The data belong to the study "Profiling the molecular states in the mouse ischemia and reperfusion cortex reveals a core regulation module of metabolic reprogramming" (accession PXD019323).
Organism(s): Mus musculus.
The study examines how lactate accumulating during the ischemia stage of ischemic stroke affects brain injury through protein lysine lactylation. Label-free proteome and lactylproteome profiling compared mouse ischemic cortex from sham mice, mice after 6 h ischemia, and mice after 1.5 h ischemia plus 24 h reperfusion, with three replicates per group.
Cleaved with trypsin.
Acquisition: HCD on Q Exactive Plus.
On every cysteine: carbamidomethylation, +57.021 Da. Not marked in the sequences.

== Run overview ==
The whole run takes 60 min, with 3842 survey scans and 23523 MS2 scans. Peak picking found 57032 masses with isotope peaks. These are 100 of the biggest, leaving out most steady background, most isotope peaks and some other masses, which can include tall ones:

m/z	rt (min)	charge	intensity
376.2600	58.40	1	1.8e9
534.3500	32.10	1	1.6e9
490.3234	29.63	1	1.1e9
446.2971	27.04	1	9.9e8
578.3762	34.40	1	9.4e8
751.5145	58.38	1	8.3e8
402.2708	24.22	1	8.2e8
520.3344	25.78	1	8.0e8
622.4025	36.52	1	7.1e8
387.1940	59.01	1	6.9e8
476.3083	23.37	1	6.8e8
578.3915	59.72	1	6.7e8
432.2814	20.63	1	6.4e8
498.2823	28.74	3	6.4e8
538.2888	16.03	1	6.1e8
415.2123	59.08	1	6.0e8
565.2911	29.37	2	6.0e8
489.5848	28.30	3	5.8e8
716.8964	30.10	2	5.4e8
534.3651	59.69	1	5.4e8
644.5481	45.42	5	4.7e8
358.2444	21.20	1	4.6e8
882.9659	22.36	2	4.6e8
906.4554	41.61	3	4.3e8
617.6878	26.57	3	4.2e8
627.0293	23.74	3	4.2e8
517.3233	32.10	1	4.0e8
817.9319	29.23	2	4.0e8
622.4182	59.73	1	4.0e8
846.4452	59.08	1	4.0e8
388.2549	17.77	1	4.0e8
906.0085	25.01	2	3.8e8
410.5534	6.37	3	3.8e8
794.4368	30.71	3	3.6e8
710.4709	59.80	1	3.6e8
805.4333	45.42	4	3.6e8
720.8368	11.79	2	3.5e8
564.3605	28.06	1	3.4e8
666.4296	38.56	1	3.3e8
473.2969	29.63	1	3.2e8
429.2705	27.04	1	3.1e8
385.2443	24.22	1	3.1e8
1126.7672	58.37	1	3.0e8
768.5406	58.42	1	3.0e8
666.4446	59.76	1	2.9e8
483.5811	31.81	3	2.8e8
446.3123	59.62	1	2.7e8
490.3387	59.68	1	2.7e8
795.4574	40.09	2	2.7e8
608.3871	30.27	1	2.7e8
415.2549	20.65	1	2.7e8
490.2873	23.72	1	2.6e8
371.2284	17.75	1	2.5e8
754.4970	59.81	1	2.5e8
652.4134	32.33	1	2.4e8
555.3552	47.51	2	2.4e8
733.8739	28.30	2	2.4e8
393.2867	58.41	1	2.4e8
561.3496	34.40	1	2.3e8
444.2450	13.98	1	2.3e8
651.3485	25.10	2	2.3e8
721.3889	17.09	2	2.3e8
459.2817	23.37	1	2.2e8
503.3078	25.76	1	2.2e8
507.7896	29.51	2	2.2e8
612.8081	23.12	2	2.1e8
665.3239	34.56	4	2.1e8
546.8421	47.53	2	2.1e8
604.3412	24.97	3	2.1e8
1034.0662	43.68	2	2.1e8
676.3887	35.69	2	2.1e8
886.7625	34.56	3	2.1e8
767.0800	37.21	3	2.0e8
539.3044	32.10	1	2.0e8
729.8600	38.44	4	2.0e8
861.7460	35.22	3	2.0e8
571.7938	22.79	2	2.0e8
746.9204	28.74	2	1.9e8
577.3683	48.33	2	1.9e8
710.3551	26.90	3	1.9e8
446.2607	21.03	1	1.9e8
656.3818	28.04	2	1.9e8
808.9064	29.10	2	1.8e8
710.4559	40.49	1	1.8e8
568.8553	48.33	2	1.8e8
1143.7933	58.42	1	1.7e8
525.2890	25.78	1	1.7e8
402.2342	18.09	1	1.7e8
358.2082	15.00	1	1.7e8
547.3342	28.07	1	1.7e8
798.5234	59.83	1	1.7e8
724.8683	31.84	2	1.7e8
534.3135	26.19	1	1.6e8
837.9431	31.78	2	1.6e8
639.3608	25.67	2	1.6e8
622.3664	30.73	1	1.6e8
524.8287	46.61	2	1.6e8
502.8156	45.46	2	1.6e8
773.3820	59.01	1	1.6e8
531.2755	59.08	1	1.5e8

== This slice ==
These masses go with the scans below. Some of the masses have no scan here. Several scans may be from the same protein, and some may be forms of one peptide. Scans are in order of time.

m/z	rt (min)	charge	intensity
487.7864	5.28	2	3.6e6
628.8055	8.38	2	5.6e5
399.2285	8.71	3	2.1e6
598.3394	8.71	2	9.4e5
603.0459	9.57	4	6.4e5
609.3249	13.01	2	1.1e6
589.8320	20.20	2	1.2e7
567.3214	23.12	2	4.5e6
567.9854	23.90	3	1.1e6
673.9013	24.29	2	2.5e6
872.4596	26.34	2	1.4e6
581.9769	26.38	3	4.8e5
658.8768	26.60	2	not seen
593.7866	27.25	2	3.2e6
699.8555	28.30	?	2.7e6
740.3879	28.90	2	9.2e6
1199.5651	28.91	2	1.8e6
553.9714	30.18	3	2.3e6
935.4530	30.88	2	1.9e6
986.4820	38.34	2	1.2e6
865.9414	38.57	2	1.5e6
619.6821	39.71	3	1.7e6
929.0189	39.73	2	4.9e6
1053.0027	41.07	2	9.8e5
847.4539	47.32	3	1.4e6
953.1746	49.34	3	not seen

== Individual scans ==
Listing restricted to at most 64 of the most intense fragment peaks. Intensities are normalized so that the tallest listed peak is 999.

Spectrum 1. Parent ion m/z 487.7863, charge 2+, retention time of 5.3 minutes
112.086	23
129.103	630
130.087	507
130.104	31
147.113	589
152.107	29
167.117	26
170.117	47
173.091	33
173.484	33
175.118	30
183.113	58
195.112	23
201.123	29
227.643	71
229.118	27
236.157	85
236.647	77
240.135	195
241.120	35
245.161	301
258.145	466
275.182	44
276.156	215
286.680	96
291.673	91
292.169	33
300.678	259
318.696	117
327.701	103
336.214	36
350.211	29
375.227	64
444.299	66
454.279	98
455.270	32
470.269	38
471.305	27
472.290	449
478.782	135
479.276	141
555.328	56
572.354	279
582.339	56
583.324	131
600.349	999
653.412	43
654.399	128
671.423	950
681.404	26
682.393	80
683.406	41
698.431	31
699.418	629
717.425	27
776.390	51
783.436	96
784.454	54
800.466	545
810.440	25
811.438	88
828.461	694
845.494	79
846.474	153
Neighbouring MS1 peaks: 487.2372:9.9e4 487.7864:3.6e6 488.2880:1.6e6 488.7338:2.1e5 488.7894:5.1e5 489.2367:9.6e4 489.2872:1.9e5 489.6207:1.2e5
Peak identities:
y1 +K	147.113
y2 +E	276.156
y3 +V	375.227
b3 +RTK[hydroxyisobutyryl]	472.290
b4 +Q	600.349
b4 2+	300.678
b5 +V	699.418
b5 2+	350.211
b6 +E	828.461
y1-H2O	129.103
y1-NH3	130.087
y2-H2O	258.145
b3-H2O	454.279
b4-H2O	582.339
b4-NH3	583.324
b4-H2O 2+	291.673
b5-H2O	681.404
b5-NH3	682.393
b6-NH3	811.438
a3	444.299
a4	572.354
a5	671.423
a6	800.466
p-H2O 2+	478.782
p-NH3 2+	479.276
int(VE-CO)	201.123
int(VE)	229.118
immonium R-NH3	112.086
Top hit: RTK[hydroxyisobutyryl]QVEK
Match probability: 90%
Source protein: Neuromodulin (Gap43, P06837)

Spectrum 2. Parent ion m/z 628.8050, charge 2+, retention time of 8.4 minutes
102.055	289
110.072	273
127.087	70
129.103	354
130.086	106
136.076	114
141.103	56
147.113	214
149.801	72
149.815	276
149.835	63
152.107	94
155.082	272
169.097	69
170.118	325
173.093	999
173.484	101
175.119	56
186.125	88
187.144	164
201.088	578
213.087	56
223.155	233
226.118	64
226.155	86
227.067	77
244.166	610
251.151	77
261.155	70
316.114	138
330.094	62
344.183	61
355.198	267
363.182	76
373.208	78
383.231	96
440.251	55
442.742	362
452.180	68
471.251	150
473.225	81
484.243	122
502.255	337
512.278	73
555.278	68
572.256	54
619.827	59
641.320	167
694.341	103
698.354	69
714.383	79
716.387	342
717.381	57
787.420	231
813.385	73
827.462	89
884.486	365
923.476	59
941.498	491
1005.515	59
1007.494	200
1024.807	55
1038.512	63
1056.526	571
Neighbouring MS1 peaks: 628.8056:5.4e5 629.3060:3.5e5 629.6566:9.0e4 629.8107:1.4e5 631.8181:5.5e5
Peak identities:
y1 +K	147.113
y2 +P	244.166
y3 +E	373.208
y4 +E	502.255
y5 +K[hydroxyisobutyryl]	716.387
y6 +A	787.420
y7 +P	884.486
y7 2+	442.742
y8 +G	941.498
y8 2+	471.251
y9 +D	1056.526
b2 +AE	201.088
b3 +D	316.114
y1-H2O	129.103
y1-NH3	130.086
y2-H2O	226.155
y3-H2O	355.198
y4-H2O	484.243
y8-H2O	923.476
y9-H2O	1038.512
b5-H2O	452.180
a2	173.093
int(GP-CO)	127.087
int(PA-CO)	141.103
int(GP)	155.082
int(PA)	169.097
int(GPA)	226.118
int(K[hydroxyisobutyryl]E)	344.183
int(PAK[hydroxyisobutyryl])	383.231
int(GPAK[hydroxyisobutyryl])	440.251
int(K[hydroxyisobutyryl]EE)	473.225
int(PAK[hydroxyisobutyryl]EE)	641.320
immonium E	102.055
Top hit: AEDGPAK[hydroxyisobutyryl]EEPK
Match probability: 90%
Source protein: Neuromodulin (Gap43, P06837)

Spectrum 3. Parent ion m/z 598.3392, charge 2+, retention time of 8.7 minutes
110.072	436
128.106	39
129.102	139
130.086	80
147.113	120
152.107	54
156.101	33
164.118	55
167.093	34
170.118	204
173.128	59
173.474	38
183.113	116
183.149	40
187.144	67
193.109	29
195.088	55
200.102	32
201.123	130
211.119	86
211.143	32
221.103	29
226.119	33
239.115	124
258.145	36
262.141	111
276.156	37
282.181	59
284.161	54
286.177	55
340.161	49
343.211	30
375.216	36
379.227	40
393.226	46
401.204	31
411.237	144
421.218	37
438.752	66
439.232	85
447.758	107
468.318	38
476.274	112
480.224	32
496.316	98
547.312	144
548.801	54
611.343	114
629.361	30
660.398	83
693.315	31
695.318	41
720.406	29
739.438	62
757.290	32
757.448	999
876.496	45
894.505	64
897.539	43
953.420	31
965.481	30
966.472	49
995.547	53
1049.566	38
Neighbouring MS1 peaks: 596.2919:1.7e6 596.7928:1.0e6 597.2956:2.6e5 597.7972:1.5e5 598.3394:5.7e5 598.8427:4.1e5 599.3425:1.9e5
Peak identities:
y1 +K	147.113
y2 +D	262.141
y3 +K[hydroxyisobutyryl]	476.274
y4 +A	547.312
y5 +L	660.398
y6 +P	757.448
y6 2+	379.227
y7 +H	894.505
y7 2+	447.758
y8 +T	995.547
y9 2+ +T	548.801
b2 +VT	201.123
b4 +TH	439.232
b7 +PLA	720.406
b9 +K[hydroxyisobutyryl]D	1049.566
y1-H2O	129.102
y1-NH3	130.086
y6-H2O	739.438
y7-H2O	876.496
y7-H2O 2+	438.752
b2-H2O	183.113
b3-H2O	284.161
b4-H2O	421.218
a2	173.128
a4	411.237
int(PL-CO)	183.149
int(TH-CO)	211.119
int(PL)	211.143
int(TH-H2O)	221.103
int(TH)	239.115
int(PLA)	282.181
int(AK[hydroxyisobutyryl])	286.177
int(TTH)	340.161
int(AK[hydroxyisobutyryl]D)	401.204
int(PLAK[hydroxyisobutyryl])	496.316
int(PLAK[hydroxyisobutyryl]D)	611.343
immonium H	110.072
Top hit: VTTHPLAK[hydroxyisobutyryl]DK
Match probability: 90%
Source protein: Parkinson disease protein 7 homolog (Park7, Q99LX0)

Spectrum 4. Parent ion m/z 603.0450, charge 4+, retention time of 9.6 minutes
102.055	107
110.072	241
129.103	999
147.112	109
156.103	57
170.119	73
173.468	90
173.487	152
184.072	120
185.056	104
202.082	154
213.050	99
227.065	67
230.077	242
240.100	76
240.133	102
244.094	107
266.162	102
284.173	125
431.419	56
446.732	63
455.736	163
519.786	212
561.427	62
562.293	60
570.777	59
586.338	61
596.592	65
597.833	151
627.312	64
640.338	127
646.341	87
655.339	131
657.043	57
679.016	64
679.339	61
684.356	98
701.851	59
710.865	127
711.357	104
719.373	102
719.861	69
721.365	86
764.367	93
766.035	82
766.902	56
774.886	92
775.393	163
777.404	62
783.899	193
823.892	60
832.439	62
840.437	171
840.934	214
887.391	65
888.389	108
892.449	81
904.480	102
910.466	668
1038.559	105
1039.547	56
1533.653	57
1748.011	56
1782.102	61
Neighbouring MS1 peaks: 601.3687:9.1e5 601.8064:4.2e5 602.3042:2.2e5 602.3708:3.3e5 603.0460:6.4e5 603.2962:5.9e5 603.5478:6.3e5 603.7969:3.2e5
Peak identities:
y1 +K	147.112
y2 +H	284.173
y5 +DK[hydroxyisobutyryl]A	684.356
y7 +PE	910.466
y7 2+	455.736
y8 +K	1038.559
y8 2+	519.786
y10 2+ +GV	597.833
y11 2+ +D	655.339
y12 2+ +Q	719.373
y13 2+ +E	783.899
y14 2+ +I	840.437
y15 2+ +K	904.480
b2 +ND	230.077
y1-H2O	129.103
y2-H2O	266.162
y7-H2O	892.449
y7-H2O 2+	446.732
y11-H2O 2+	646.341
y12-NH3 2+	710.865
y13-H2O 2+	774.886
y13-NH3 2+	775.393
b2-NH3	213.050
a2	202.082
int(DQ)	244.094
immonium E	102.055
immonium H	110.072
y14 2+ 13C	840.934
Top hit: NDEDQKIEQDGVKPEDK[hydroxyisobutyryl]AHK
Match probability: 85%
Source protein: Neuromodulin (Gap43, P06837)

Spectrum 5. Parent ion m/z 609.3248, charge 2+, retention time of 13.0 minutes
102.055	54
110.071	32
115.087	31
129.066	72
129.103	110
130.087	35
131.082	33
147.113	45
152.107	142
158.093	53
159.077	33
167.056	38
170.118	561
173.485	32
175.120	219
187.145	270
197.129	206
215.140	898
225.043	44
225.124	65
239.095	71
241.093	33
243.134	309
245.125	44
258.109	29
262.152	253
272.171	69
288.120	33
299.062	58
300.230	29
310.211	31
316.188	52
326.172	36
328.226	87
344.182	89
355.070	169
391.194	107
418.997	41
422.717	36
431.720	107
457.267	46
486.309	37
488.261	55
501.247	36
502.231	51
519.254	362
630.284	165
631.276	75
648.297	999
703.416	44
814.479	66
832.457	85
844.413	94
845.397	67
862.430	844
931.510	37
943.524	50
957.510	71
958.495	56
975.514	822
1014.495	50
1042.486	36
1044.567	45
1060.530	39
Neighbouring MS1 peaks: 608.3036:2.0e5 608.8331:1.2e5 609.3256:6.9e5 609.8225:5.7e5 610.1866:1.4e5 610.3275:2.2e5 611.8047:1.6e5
Peak identities:
y1 +R	175.120
y2 +S	262.152
y3 +E	391.194
y4 +Q	519.254
y5 +E	648.297
y6 +K[hydroxyisobutyryl]	862.430
y6 2+	431.720
y7 +L	975.514
y7 2+	488.261
b2 +EI	243.134
y1-NH3	158.093
y2-NH3	245.125
y4-H2O	501.247
y4-NH3	502.231
y5-H2O	630.284
y5-NH3	631.276
y6-H2O	844.413
y6-NH3	845.397
y6-H2O 2+	422.717
y7-H2O	957.510
y7-NH3	958.495
b2-H2O	225.124
a1	102.055
a2	215.140
a3	328.226
int(EQ)	258.109
int(K[hydroxyisobutyryl]E-CO)	316.188
int(K[hydroxyisobutyryl]E-H2O)	326.172
int(K[hydroxyisobutyryl]E)	344.182
int(LK[hydroxyisobutyryl]E)	457.267
Top hit: EILK[hydroxyisobutyryl]EQESR
Match probability: 90%
Source protein: Parkinson disease protein 7 homolog (Park7, Q99LX0)

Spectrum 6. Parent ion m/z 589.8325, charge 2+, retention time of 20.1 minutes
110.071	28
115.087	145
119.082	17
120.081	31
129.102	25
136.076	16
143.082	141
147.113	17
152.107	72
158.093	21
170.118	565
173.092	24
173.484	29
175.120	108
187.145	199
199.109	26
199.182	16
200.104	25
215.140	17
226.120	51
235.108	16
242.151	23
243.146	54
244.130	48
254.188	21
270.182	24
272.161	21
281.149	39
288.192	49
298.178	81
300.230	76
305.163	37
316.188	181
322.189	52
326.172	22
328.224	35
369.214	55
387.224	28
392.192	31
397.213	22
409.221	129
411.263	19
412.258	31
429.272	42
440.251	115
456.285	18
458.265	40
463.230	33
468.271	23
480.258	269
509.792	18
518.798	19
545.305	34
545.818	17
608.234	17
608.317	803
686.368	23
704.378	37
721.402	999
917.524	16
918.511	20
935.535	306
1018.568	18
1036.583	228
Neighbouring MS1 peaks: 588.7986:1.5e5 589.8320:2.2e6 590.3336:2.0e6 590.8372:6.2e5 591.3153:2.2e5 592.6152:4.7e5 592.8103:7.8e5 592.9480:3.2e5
Peak identities:
y1 +R	175.120
y2 +F	322.189
y3 +S	409.221
y4 +A	480.258
y5 +Q	608.317
y6 +I	721.402
y7 +K[hydroxyisobutyryl]	935.535
y7 2+	468.271
y8 +T	1036.583
y8 2+	518.798
b2 +AA	143.082
b3 +T	244.130
b4 +K[hydroxyisobutyryl]	458.265
y1-NH3	158.093
y2-NH3	305.163
y3-NH3	392.192
y4-NH3	463.230
y6-NH3	704.378
y7-H2O	917.524
y7-NH3	918.511
y8-H2O	1018.568
y8-H2O 2+	509.792
y9-H2O 2+	545.305
b3-H2O	226.120
b4-H2O	440.251
a2	115.087
int(AT)	173.092
int(QA)	200.104
int(SF)	235.108
int(IQ)	242.151
int(TK[hydroxyisobutyryl]-CO)	288.192
int(TK[hydroxyisobutyryl]-H2O)	298.178
int(K[hydroxyisobutyryl]I-CO)	300.230
int(TK[hydroxyisobutyryl])	316.188
int(K[hydroxyisobutyryl]I)	328.224
int(ATK[hydroxyisobutyryl]-H2O)	369.214
int(ATK[hydroxyisobutyryl])	387.224
int(TK[hydroxyisobutyryl]I-H2O)	411.263
int(TK[hydroxyisobutyryl]I)	429.272
int(K[hydroxyisobutyryl]IQ)	456.285
immonium F	120.081
Top hit: AATK[hydroxyisobutyryl]IQASFR
Match probability: 90%
Source protein: Neuromodulin (Gap43, P06837)

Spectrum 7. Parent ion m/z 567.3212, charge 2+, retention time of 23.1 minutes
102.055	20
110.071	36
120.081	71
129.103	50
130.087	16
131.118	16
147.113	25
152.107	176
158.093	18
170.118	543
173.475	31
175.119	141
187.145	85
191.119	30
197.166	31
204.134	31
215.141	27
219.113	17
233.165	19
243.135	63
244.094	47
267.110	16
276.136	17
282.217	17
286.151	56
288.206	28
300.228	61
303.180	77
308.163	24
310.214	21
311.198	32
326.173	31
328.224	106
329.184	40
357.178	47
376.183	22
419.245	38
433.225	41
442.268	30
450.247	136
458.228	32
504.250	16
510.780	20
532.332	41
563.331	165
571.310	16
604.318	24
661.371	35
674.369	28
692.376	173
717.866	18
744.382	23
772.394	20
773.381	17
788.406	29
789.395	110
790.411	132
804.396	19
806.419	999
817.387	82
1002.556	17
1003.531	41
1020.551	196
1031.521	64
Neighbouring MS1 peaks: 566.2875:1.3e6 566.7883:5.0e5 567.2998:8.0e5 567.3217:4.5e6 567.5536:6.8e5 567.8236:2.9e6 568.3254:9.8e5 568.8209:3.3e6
Peak identities:
y1 +R	175.119
y2 +Q	303.180
y3 +F	450.247
y4 +L	563.331
y5 +E	692.376
y6 +N	806.419
y7 +K[hydroxyisobutyryl]	1020.551
y7 2+	510.780
b2 +LK[hydroxyisobutyryl]	328.224
b3 +N	442.268
b4 +E	571.310
y1-NH3	158.093
y2-NH3	286.151
y3-NH3	433.225
y5-H2O	674.369
y6-H2O	788.406
y6-NH3	789.395
y7-NH3	1003.531
b2-H2O	310.214
b2-NH3	311.198
a2	300.228
int(EL-CO)	215.141
int(EL)	243.135
int(NE)	244.094
int(FQ)	276.136
int(K[hydroxyisobutyryl]N)	329.184
int(NEL)	357.178
int(K[hydroxyisobutyryl]NE)	458.228
int(NELF)	504.250
immonium E	102.055
immonium F	120.081
Top hit: LK[hydroxyisobutyryl]NELFQR
Match probability: 90%
Source protein: Hydroxyacyl-coenzyme A dehydrogenase, mitochondrial (Hadh, Q61425)

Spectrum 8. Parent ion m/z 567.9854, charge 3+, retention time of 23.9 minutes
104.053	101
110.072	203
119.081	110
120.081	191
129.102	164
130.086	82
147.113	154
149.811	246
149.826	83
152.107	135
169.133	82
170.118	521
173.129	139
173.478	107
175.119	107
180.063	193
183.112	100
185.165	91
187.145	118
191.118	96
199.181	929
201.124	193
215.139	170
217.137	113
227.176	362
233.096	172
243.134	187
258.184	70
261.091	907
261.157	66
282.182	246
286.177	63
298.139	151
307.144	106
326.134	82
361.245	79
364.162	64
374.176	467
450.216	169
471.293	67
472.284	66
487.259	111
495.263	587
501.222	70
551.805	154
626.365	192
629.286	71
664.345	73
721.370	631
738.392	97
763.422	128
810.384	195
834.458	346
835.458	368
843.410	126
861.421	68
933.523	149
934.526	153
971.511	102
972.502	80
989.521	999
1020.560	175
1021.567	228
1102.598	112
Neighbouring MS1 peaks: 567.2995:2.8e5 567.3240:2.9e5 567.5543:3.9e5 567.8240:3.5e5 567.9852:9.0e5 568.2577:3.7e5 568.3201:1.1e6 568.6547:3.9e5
Peak identities:
y1 +K	147.113
y2 +K[hydroxyisobutyryl]	361.245
y4 +HQ	626.365
y5 +H	763.422
y7 +PE	989.521
y7 2+	495.263
y8 +I	1102.598
y8 2+	551.805
y11 2+ +MEI	738.392
b2 +LL	227.176
b4 +ME	487.259
y1-H2O	129.102
y1-NH3	130.086
y3-H2O	471.293
y7-H2O	971.511
a2	199.181
int(PEH)	364.162
int(LME)	374.176
int(PEHH)	501.222
int(PEHHQK[hydroxyisobutyryl])	843.410
immonium M	104.053
immonium H	110.072
Top hit: LLMEIIPEHHQK[hydroxyisobutyryl]K
Match probability: 90%
Source protein: Exocyst complex component 7 (Exoc7, O35250)

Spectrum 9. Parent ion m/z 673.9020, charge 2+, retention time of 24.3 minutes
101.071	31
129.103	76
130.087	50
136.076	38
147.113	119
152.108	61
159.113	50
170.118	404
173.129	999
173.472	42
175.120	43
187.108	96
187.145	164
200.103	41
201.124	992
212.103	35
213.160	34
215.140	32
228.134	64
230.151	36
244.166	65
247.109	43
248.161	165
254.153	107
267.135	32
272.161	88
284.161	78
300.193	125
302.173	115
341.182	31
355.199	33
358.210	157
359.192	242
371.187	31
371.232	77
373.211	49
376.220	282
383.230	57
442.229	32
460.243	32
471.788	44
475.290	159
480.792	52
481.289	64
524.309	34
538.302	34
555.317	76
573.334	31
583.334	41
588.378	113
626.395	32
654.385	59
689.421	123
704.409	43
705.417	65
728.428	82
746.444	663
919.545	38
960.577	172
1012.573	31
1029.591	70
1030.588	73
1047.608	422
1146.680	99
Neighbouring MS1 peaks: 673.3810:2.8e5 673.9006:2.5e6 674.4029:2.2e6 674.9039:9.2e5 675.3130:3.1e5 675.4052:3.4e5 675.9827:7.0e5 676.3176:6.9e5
Peak identities:
y1 +K	147.113
y2 +T	248.161
y3 +Q	376.220
y4 +V	475.290
y5 +L	588.378
y6 +T	689.421
y7 +G	746.444
y8 +K[hydroxyisobutyryl]	960.577
y8 2+	480.792
y9 +S	1047.608
y9 2+	524.309
y10 +V	1146.680
b2 +SL	201.124
b3 +V	300.193
y1-H2O	129.103
y1-NH3	130.087
y2-H2O	230.151
y3-H2O	358.210
y3-NH3	359.192
y7-H2O	728.428
y8-H2O 2+	471.788
y9-H2O	1029.591
y9-NH3	1030.588
a2	173.129
int(VS-CO)	159.113
int(VS)	187.108
int(TL-CO)	187.145
int(LV)	213.160
int(TL)	215.140
int(VQ)	228.134
int(K[hydroxyisobutyryl]G-CO)	244.166
int(K[hydroxyisobutyryl]G)	272.161
int(SK[hydroxyisobutyryl]-H2O)	284.161
int(SK[hydroxyisobutyryl])	302.173
int(K[hydroxyisobutyryl]GT-H2O)	355.199
int(GTLV)	371.232
int(K[hydroxyisobutyryl]GT)	373.211
int(SK[hydroxyisobutyryl]GT)	460.243
immonium Q	101.071
Top hit: SLVSK[hydroxyisobutyryl]GTLVQTK
Match probability: 90%
Source protein: Histone H1.4 (H1-4, P43274) (or a close relative)

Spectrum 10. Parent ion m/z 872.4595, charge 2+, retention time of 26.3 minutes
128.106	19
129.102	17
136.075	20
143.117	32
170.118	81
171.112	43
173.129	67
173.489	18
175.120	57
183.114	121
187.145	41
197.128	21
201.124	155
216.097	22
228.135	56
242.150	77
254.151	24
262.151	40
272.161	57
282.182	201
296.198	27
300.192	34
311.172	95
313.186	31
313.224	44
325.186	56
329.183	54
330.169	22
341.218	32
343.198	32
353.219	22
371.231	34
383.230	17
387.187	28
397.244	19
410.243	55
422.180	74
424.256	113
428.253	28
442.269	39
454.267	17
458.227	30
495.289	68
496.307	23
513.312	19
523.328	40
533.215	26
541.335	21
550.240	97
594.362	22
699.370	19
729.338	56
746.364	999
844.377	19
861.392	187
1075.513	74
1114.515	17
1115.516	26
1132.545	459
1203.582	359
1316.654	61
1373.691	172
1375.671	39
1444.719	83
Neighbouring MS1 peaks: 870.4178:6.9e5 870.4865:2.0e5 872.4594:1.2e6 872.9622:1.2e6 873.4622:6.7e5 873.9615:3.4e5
Peak identities:
y1 +R	175.120
y2 +S	262.151
y3 +C	422.180
y4 +Q	550.240
y6 +PV	746.364
y7 +D	861.392
y8 +K[hydroxyisobutyryl]	1075.513
y9 +G	1132.545
y10 +A	1203.582
y11 +L	1316.654
y12 +G	1373.691
y13 +A	1444.719
b2 +VT	201.124
b3 +V	300.192
b4 +A	371.231
b5 +G	428.253
b6 +L	541.335
b9 2+ +AGK[hydroxyisobutyryl]	442.269
y4-NH3	533.215
y6-NH3	729.338
y7-NH3	844.377
y9-NH3	1115.516
b2-H2O	183.114
b3-H2O	282.182
b4-H2O	353.219
b5-H2O	410.243
b6-H2O	523.328
b7-H2O	594.362
a2	173.129
int(VA-CO)	143.117
int(VA)	171.112
int(PV)	197.128
int(VQ)	228.135
int(AGL)	242.150
int(GK[hydroxyisobutyryl])	272.161
int(AGLA)	313.186
int(PVQ)	325.186
int(TVAG)	329.183
int(K[hydroxyisobutyryl]D)	330.169
int(VAGL)	341.218
int(AGK[hydroxyisobutyryl])	343.198
int(GK[hydroxyisobutyryl]D)	387.187
int(AGK[hydroxyisobutyryl]D)	458.227
Top hit: VTVAGLAGK[hydroxyisobutyryl]DPVQCSR
Match probability: 90%
Source protein: Parkinson disease protein 7 homolog (Park7, Q99LX0)

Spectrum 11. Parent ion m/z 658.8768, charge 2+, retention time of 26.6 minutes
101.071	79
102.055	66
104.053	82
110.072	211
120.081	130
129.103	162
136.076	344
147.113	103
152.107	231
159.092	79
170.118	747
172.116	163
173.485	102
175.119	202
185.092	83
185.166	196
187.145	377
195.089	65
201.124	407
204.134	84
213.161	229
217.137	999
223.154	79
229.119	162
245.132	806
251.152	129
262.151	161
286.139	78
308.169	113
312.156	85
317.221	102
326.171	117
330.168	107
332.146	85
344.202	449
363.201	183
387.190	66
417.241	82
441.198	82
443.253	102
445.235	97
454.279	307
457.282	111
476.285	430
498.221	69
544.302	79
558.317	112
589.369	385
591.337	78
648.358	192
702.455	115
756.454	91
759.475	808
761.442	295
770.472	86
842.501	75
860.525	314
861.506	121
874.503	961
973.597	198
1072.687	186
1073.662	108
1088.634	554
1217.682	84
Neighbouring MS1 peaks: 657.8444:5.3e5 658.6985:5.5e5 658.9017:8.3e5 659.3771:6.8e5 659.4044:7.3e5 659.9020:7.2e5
Peak identities:
y1 +R	175.119
y2 +S	262.151
y3 +T	363.201
y4 +L	476.285
y5 +I	589.369
y6 +L	702.455
y7 +G	759.475
y8 +D	874.503
y9 +K[hydroxyisobutyryl]	1088.634
y10 +E	1217.682
b2 +VE	229.119
b3 +K[hydroxyisobutyryl]	443.253
a2	201.124
int(DGL)	286.139
int(K[hydroxyisobutyryl]DG)	387.190
immonium E	102.055
Top hit: VEK[hydroxyisobutyryl]DGLILTSR
Match probability: 90%
Source protein: Parkinson disease protein 7 homolog (Park7, Q99LX0)

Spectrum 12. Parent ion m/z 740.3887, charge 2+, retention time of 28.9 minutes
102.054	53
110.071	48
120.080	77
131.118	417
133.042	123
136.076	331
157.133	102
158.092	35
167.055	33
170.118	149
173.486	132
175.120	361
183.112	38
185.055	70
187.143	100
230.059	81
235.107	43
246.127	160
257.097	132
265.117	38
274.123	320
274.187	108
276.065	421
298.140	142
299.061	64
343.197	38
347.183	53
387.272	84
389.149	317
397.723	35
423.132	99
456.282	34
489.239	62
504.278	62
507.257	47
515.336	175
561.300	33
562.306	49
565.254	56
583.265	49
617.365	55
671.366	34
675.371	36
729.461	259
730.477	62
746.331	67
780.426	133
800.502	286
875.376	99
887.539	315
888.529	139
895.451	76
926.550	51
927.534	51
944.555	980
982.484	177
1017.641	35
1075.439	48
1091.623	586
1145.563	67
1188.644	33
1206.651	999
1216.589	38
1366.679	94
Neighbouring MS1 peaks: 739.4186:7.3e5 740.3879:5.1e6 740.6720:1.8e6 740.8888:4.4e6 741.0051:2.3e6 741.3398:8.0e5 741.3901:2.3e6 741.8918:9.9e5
Peak identities:
y1 +R	175.120
y2 +V	274.187
y3 +L	387.272
y4 +Q	515.336
y5 +K[hydroxyisobutyryl]	729.461
y6 +A	800.502
y7 +S	887.539
y8 +G	944.555
y9 +F	1091.623
y10 +D	1206.651
y11 +C	1366.679
b2 +LC	274.123
b3 +D	389.149
y1-NH3	158.092
y8-H2O	926.550
y8-NH3	927.534
y10-H2O	1188.644
a2	246.127
int(CD)	276.065
int(K[hydroxyisobutyryl]Q)	343.197
int(CDF)	423.132
int(K[hydroxyisobutyryl]QL)	456.282
immonium F	120.080
immonium C(cam)	133.042
Top hit: LCDFGSAK[hydroxyisobutyryl]QLVR
Match probability: 90%
Source protein: Glycogen synthase kinase-3 beta (Gsk3b, Q9WV60) (or a close relative)

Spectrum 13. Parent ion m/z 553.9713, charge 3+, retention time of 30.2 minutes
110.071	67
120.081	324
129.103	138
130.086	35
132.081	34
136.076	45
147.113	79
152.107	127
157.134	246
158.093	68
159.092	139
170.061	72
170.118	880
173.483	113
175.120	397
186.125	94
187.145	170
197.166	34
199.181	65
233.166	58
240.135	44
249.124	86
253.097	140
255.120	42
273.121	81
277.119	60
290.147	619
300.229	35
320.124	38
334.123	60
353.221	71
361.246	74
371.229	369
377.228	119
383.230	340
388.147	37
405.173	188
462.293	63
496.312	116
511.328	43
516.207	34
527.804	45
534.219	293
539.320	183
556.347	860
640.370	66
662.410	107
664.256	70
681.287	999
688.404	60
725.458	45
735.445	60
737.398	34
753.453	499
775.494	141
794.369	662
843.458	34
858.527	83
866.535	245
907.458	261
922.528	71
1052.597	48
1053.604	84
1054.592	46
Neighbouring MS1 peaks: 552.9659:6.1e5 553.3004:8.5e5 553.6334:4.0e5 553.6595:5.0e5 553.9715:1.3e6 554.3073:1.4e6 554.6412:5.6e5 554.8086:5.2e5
Peak identities:
y1 +R	175.120
y2 +D	290.147
y3 +D	405.173
y4 +E	534.219
y5 +F	681.287
y6 +I	794.369
y7 +I	907.458
b3 +KEI	371.229
b5 +PA	539.320
b6 +K[hydroxyisobutyryl]	753.453
b6 2+	377.228
b7 +I	866.535
y1-NH3	158.093
y2-NH3	273.121
y3-NH3	388.147
y4-H2O	516.207
y5-NH3	664.256
b2-H2O	240.135
b3-H2O	353.221
b6-H2O	735.445
a5	511.328
a6	725.458
int(FE-CO)	249.124
int(FE)	277.119
int(PAK[hydroxyisobutyryl])	383.230
int(IPAK[hydroxyisobutyryl])	496.312
immonium F	120.081
Top hit: KEIPAK[hydroxyisobutyryl]IIFEDDR
Match probability: 90%
Source protein: Adenosine 5'-monophosphoramidase HINT1 (Hint1, P70349)

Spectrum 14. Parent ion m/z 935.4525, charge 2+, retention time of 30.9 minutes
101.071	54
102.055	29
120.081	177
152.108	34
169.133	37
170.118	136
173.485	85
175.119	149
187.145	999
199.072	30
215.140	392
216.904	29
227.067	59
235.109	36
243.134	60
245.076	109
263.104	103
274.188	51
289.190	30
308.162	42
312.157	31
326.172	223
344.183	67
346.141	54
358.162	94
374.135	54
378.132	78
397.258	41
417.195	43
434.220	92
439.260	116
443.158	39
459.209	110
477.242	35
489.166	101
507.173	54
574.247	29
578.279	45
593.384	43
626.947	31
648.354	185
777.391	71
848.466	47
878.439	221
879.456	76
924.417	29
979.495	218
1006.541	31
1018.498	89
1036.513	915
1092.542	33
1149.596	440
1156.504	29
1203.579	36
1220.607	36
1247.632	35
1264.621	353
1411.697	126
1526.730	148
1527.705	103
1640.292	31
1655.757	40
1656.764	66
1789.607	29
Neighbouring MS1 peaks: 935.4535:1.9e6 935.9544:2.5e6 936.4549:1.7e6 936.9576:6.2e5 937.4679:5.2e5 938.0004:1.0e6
Peak identities:
y1 +R	175.119
y2 +V	274.188
y3 +C	434.220
y4 +K[hydroxyisobutyryl]	648.354
y5 +E	777.391
y6 +T	878.439
y7 +T	979.495
y8 +G	1036.513
y9 +L	1149.596
y10 +D	1264.621
y11 +F	1411.697
y12 +D	1526.730
y13 +E	1655.757
b2 +TL	215.140
b3 +E	344.183
b4 +D	459.209
y3-NH3	417.195
y8-H2O	1018.498
b3-H2O	326.172
a2	187.145
int(ED-H2O)	227.067
int(DF-CO)	235.109
int(LE)	243.134
int(ED)	245.076
int(DF)	263.104
int(LED)	358.162
int(DFD)	378.132
int(EDFD)	507.173
immonium E	102.055
immonium F	120.081
y13 13C	1656.764
Top hit: TLEDFDLGTTEK[hydroxyisobutyryl]CVR
Match probability: 90%
Source protein: Citramalyl-CoA lyase, mitochondrial (Clybl, Q8R4N0)

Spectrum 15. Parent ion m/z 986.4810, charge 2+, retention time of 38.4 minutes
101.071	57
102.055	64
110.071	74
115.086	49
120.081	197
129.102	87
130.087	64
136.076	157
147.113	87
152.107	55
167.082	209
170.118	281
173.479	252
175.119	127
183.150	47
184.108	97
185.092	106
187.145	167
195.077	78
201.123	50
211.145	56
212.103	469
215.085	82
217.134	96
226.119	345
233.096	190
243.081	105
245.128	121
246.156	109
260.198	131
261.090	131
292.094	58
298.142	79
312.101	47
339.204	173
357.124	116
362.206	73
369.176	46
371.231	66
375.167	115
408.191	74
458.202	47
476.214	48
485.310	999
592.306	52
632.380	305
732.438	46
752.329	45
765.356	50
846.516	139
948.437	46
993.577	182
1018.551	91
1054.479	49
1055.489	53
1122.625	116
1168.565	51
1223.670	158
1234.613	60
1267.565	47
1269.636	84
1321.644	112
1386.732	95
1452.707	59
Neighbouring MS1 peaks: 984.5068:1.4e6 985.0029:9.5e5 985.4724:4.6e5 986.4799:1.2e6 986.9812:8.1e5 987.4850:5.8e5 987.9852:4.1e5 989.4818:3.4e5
Peak identities:
y1 +K	147.113
y2 +I	260.198
y4 +PQ	485.310
y5 +F	632.380
y6 +K[hydroxyisobutyryl]	846.516
y7 +F	993.577
y8 +E	1122.625
y9 +T	1223.670
y10 +Y	1386.732
b2 +EM	261.090
y1-H2O	129.102
y1-NH3	130.087
y3-NH3	371.231
b2-H2O	243.081
b3-H2O	357.124
a1	102.055
a2	233.096
int(NP-CO)	184.108
int(NP)	212.103
int(FP-CO)	217.134
int(PQ)	226.119
int(FP)	245.128
int(PQI)	339.204
int(FK[hydroxyisobutyryl])	362.206
int(PNY)	375.167
int(PNYT)	476.214
int(PNYTEF)	752.329
immonium Q	101.071
immonium F	120.081
immonium Y	136.076
Top hit: EMNPNYTEFK[hydroxyisobutyryl]FPQIK
Match probability: 90%
Source protein: Glycogen synthase kinase-3 beta (Gsk3b, Q9WV60) (or a close relative)

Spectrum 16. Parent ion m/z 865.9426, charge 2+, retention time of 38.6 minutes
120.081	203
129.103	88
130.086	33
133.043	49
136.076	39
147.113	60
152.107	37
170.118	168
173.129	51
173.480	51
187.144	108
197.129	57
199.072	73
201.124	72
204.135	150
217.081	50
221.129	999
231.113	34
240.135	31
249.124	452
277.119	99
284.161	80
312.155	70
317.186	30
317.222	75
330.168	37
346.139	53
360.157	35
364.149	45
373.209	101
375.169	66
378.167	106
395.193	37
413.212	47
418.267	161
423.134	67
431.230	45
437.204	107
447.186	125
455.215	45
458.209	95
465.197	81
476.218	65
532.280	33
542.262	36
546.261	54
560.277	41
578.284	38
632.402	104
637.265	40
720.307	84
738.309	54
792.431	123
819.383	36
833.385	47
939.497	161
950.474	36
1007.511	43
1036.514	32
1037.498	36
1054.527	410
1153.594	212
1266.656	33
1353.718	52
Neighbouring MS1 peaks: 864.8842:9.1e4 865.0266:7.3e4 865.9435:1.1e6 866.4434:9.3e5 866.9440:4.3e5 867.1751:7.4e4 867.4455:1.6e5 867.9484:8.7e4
Peak identities:
y1 +K	147.113
y2 +G	204.135
y3 +L	317.222
y4 +T	418.267
y5 +K[hydroxyisobutyryl]	632.402
y6 +C	792.431
y7 +F	939.497
y8 +D	1054.527
y9 +V	1153.594
y11 +SL	1353.718
b2 +TF	249.124
b3 +E	378.167
b4 +S	465.197
b5 +L	578.284
y1-H2O	129.103
y1-NH3	130.086
y8-H2O	1036.514
y8-NH3	1037.498
b2-H2O	231.113
b3-H2O	360.157
b4-H2O	447.186
b5-H2O	560.277
a2	221.129
a4	437.204
int(SL-CO)	173.129
int(ES-H2O)	199.072
int(SL)	201.124
int(ES)	217.081
int(FE)	277.119
int(ESL-H2O)	312.155
int(ESL)	330.168
int(FES-H2O)	346.139
int(FES)	364.149
int(CK[hydroxyisobutyryl])	375.169
int(DFC)	423.134
int(CK[hydroxyisobutyryl]T-H2O)	458.209
int(CK[hydroxyisobutyryl]T)	476.218
int(DFCK[hydroxyisobutyryl])	637.265
immonium F	120.081
immonium C(cam)	133.043
Top hit: TFESLVDFCK[hydroxyisobutyryl]TLGK
Match probability: 90%
Source protein: Hydroxyacyl-coenzyme A dehydrogenase, mitochondrial (Hadh, Q61425)

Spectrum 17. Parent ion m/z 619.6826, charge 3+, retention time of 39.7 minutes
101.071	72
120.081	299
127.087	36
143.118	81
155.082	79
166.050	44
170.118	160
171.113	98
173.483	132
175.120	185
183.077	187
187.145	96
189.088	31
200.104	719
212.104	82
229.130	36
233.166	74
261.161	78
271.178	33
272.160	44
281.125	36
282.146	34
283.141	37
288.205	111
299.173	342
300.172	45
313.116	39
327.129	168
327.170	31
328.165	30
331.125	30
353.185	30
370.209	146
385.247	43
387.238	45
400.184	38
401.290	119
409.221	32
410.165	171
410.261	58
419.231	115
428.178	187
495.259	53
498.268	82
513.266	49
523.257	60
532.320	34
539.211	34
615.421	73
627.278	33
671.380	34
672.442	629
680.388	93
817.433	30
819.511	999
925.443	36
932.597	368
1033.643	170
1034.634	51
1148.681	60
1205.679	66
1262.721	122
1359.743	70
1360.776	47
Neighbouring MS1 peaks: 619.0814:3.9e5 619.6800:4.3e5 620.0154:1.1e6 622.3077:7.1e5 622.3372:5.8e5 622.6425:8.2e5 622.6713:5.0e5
Peak identities:
y1 +R	175.120
y2 +I	288.205
y3 +I	401.290
y4 +K[hydroxyisobutyryl]	615.421
y5 +G	672.442
y6 +F	819.511
y6 2+	410.261
y7 +I	932.597
y8 +T	1033.643
y9 +D	1148.681
y10 +G	1205.679
y11 +G	1262.721
y12 2+ +P	680.388
b2 +AQ	200.104
b3 +V	299.173
b4 +A	370.209
b5 +Q	498.268
b10	925.443
y12-H2O 2+	671.380
b2-NH3	183.077
b3-NH3	282.146
b4-NH3	353.185
a3	271.178
int(PG-CO)	127.087
int(VA-CO)	143.118
int(PG)	155.082
int(VA)	171.113
int(PGG)	212.104
int(IF-CO)	233.166
int(IF)	261.161
int(GK[hydroxyisobutyryl])	272.160
int(QPG)	283.141
int(PGGD)	327.129
int(GGDT)	331.125
int(GK[hydroxyisobutyryl]I)	385.247
int(FGK[hydroxyisobutyryl])	419.231
int(PGGDT)	428.178
immonium Q	101.071
immonium F	120.081
Top hit: AQVAQPGGDTIFGK[hydroxyisobutyryl]IIR
Match probability: 90%
Source protein: Adenosine 5'-monophosphoramidase HINT1 (Hint1, P70349)

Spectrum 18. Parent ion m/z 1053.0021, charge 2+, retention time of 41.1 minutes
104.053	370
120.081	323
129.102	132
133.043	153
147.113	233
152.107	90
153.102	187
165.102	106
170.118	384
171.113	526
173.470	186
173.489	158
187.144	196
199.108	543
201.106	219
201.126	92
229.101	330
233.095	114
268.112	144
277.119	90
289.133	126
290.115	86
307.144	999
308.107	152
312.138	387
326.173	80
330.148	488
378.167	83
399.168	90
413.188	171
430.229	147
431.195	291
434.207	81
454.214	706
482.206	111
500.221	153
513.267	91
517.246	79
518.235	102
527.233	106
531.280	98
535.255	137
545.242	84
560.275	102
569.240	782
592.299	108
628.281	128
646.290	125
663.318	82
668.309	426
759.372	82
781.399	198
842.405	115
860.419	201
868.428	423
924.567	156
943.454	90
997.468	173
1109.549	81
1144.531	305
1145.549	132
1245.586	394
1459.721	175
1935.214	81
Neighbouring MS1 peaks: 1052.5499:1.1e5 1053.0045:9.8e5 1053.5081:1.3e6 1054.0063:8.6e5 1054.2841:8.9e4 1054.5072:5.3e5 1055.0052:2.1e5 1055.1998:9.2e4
Peak identities:
y1 +K	147.113
y2 +C	307.144
y3 +F	454.214
y4 +D	569.240
y5 +V	668.309
y6 +L	781.399
y7 +S	868.428
y8 +E	997.468
y9 +F	1144.531
y10 +T	1245.586
y11 +K[hydroxyisobutyryl]	1459.721
b2 +TP	199.108
b3 +M	330.148
b4 +T	431.195
b5 +S	518.235
b6 +Q	646.290
b7 +K[hydroxyisobutyryl]	860.419
y1-H2O	129.102
y2-H2O	289.133
y2-NH3	290.115
b3-H2O	312.138
b4-H2O	413.188
b5-H2O	500.221
b6-H2O	628.281
b7-H2O	842.405
b8-H2O	943.454
a2	171.113
int(PM-CO)	201.106
int(SL)	201.126
int(PM)	229.101
int(MT)	233.095
int(FE)	277.119
int(FC)	308.107
int(TFE)	378.167
int(SQK[hydroxyisobutyryl])	430.229
int(TSQK[hydroxyisobutyryl])	531.280
int(PMTSQ)	545.242
int(K[hydroxyisobutyryl]TFE)	592.299
int(PMTSQK[hydroxyisobutyryl])	759.372
immonium M	104.053
immonium F	120.081
immonium C(cam)	133.043
Top hit: TPMTSQK[hydroxyisobutyryl]TFESLVDFCK
Match probability: 90%
Source protein: Hydroxyacyl-coenzyme A dehydrogenase, mitochondrial (Hadh, Q61425)

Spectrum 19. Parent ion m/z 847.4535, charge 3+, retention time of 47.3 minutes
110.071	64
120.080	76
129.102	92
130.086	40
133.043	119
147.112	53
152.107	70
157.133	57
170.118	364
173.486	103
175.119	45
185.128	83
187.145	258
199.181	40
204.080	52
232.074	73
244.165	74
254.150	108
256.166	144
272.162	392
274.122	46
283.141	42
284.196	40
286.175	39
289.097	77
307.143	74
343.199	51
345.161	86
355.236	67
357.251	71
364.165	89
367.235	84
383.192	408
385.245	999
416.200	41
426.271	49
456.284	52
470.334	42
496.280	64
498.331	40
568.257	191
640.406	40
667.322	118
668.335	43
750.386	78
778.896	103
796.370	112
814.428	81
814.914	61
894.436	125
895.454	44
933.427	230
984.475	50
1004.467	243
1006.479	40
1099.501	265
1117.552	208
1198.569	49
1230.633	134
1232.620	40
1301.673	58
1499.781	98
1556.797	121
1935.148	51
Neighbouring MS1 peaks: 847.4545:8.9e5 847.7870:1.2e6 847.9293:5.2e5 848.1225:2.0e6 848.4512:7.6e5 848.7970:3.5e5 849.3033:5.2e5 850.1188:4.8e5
Peak identities:
y1 +K	147.112
y2 +C	307.143
y3 +G	364.165
y5 +GF	568.257
y6 +V	667.322
y7 +E	796.370
y8 +H	933.427
y9 +A	1004.467
y10 +L	1117.552
y11 +L	1230.633
y12 +A	1301.673
y14 +PT	1499.781
y14 2+	750.386
y15 +G	1556.797
y15 2+	778.896
y16 2+ +A	814.428
y17 2+ +C	894.436
b2 +K[hydroxyisobutyryl]G	272.162
b3 +L	385.245
b4 +I	498.331
b6 +AA	640.406
y1-H2O	129.102
y1-NH3	130.086
b2-H2O	254.150
b3-H2O	367.235
a1	187.145
a2	244.165
a3	357.251
a4	470.334
int(IA-CO)	157.133
int(IA)	185.128
int(CA-CO)	204.080
int(CA)	232.074
int(IAA)	256.166
int(IC)	274.122
int(GLI)	284.196
int(TAL)	286.175
int(CAG)	289.097
int(AIC)	345.161
int(GLIA)	355.236
int(AAIC)	416.200
immonium H	110.071
immonium F	120.080
immonium C(cam)	133.043
Top hit: K[hydroxyisobutyryl]GLIAAICAGPTALLAHEVGFGCK
Match probability: 90%
Source protein: Parkinson disease protein 7 homolog (Park7, Q99LX0)

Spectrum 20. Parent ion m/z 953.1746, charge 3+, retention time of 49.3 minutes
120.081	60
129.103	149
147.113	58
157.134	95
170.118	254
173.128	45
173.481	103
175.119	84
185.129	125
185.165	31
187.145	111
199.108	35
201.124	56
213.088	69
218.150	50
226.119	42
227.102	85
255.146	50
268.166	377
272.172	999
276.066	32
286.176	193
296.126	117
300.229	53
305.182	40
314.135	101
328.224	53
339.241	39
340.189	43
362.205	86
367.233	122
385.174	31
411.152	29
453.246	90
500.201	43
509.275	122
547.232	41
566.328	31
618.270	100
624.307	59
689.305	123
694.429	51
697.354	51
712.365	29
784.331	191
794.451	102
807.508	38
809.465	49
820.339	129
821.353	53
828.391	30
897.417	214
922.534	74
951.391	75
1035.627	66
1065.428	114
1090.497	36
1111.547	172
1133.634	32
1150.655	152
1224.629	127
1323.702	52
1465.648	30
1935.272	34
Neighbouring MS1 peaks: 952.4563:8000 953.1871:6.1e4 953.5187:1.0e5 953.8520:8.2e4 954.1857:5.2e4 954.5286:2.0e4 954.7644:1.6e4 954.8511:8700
Peak identities:
y1 +K	147.113
y2 +A	218.150
y3 +S	305.182
y4 +G	362.205
y5 +F	509.275
y6 +D	624.307
y7 +C	784.331
y8 +L	897.417
y9 +K[hydroxyisobutyryl]	1111.547
y10 +L	1224.629
y11 +V	1323.702
b7	809.465
b8 +L	922.534
b9 +L	1035.627
b10 +D	1150.655
y1-H2O	129.103
b3-NH3	340.189
b10-NH3	1133.634
a2	201.124
int(PDT-H2O)	296.126
int(PDT)	314.135
int(IKP)	339.241
int(PDTA)	385.174
int(PQNL)	453.246
int(PQNLL)	566.328
immonium F	120.081
Top hit: DIKPQNLLLDPDTAVLK[hydroxyisobutyryl]LCDFGSAK
Match probability: 90%
Source protein: Glycogen synthase kinase-3 beta (Gsk3b, Q9WV60)

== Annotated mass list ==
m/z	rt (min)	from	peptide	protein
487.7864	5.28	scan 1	RTK[hydroxyisobutyryl]QVEK	Gap43
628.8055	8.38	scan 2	AEDGPAK[hydroxyisobutyryl]EEPK	Gap43
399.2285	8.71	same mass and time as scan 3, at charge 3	VTTHPLAK[hydroxyisobutyryl]DK	Park7
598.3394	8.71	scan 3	VTTHPLAK[hydroxyisobutyryl]DK	Park7
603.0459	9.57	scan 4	NDEDQKIEQDGVKPEDK[hydroxyisobutyryl]AHK	Gap43
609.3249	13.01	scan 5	EILK[hydroxyisobutyryl]EQESR	Park7
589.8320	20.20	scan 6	AATK[hydroxyisobutyryl]IQASFR	Gap43
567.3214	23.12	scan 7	LK[hydroxyisobutyryl]NELFQR	Hadh
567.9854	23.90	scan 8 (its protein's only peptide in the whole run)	LLMEIIPEHHQK[hydroxyisobutyryl]K	Exoc7 (rests on one peptide)
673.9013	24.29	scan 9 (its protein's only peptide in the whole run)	SLVSK[hydroxyisobutyryl]GTLVQTK	H1-4 (or a close relative) (rests on one peptide)
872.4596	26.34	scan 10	VTVAGLAGK[hydroxyisobutyryl]DPVQCSR	Park7
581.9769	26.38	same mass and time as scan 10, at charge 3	VTVAGLAGK[hydroxyisobutyryl]DPVQCSR	Park7
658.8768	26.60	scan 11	VEK[hydroxyisobutyryl]DGLILTSR	Park7
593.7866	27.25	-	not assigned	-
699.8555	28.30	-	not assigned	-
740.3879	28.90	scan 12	LCDFGSAK[hydroxyisobutyryl]QLVR	Gsk3b (or a close relative)
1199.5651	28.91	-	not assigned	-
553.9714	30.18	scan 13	KEIPAK[hydroxyisobutyryl]IIFEDDR	Hint1
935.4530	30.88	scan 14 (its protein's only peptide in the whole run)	TLEDFDLGTTEK[hydroxyisobutyryl]CVR	Clybl (rests on one peptide)
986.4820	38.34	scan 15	EMNPNYTEFK[hydroxyisobutyryl]FPQIK	Gsk3b (or a close relative)
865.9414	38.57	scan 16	TFESLVDFCK[hydroxyisobutyryl]TLGK	Hadh
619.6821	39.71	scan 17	AQVAQPGGDTIFGK[hydroxyisobutyryl]IIR	Hint1
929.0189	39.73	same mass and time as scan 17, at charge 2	AQVAQPGGDTIFGK[hydroxyisobutyryl]IIR	Hint1
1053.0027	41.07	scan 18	TPMTSQK[hydroxyisobutyryl]TFESLVDFCK	Hadh
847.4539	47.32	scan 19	K[hydroxyisobutyryl]GLIAAICAGPTALLAHEVGFGCK	Park7
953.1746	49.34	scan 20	DIKPQNLLLDPDTAVLK[hydroxyisobutyryl]LCDFGSAK	Gsk3b

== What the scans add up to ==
- Scans 1, 2, 4 and 6: 4 peptides of Neuromodulin (Gap43, P06837). These scans cover residues 7-43 and 147-157 of its 227 residues.
- Scans 3, 5, 10, 11 and 19: 5 peptides of Parkinson disease protein 7 homolog (Park7, Q99LX0). These scans cover residues 33-48, 90-132 and 146-156 of its 189 residues.
- Scans 7, 16 and 18: 3 peptides of Hydroxyacyl-coenzyme A dehydrogenase, mitochondrial (Hadh, Q61425). These scans cover residues 126-133 and 186-206 of its 314 residues.
- Scans 12, 15 and 20: 3 peptides of Glycogen synthase kinase-3 beta (Gsk3b, Q9WV60). These scans cover residues 181-209 and 283-297 of its 420 residues. 2 of the peptides could also come from a close relative.
- Scans 13 and 17: 2 peptides of Adenosine 5'-monophosphoramidase HINT1 (Hint1, P70349). These scans cover residues 8-37 of its 126 residues.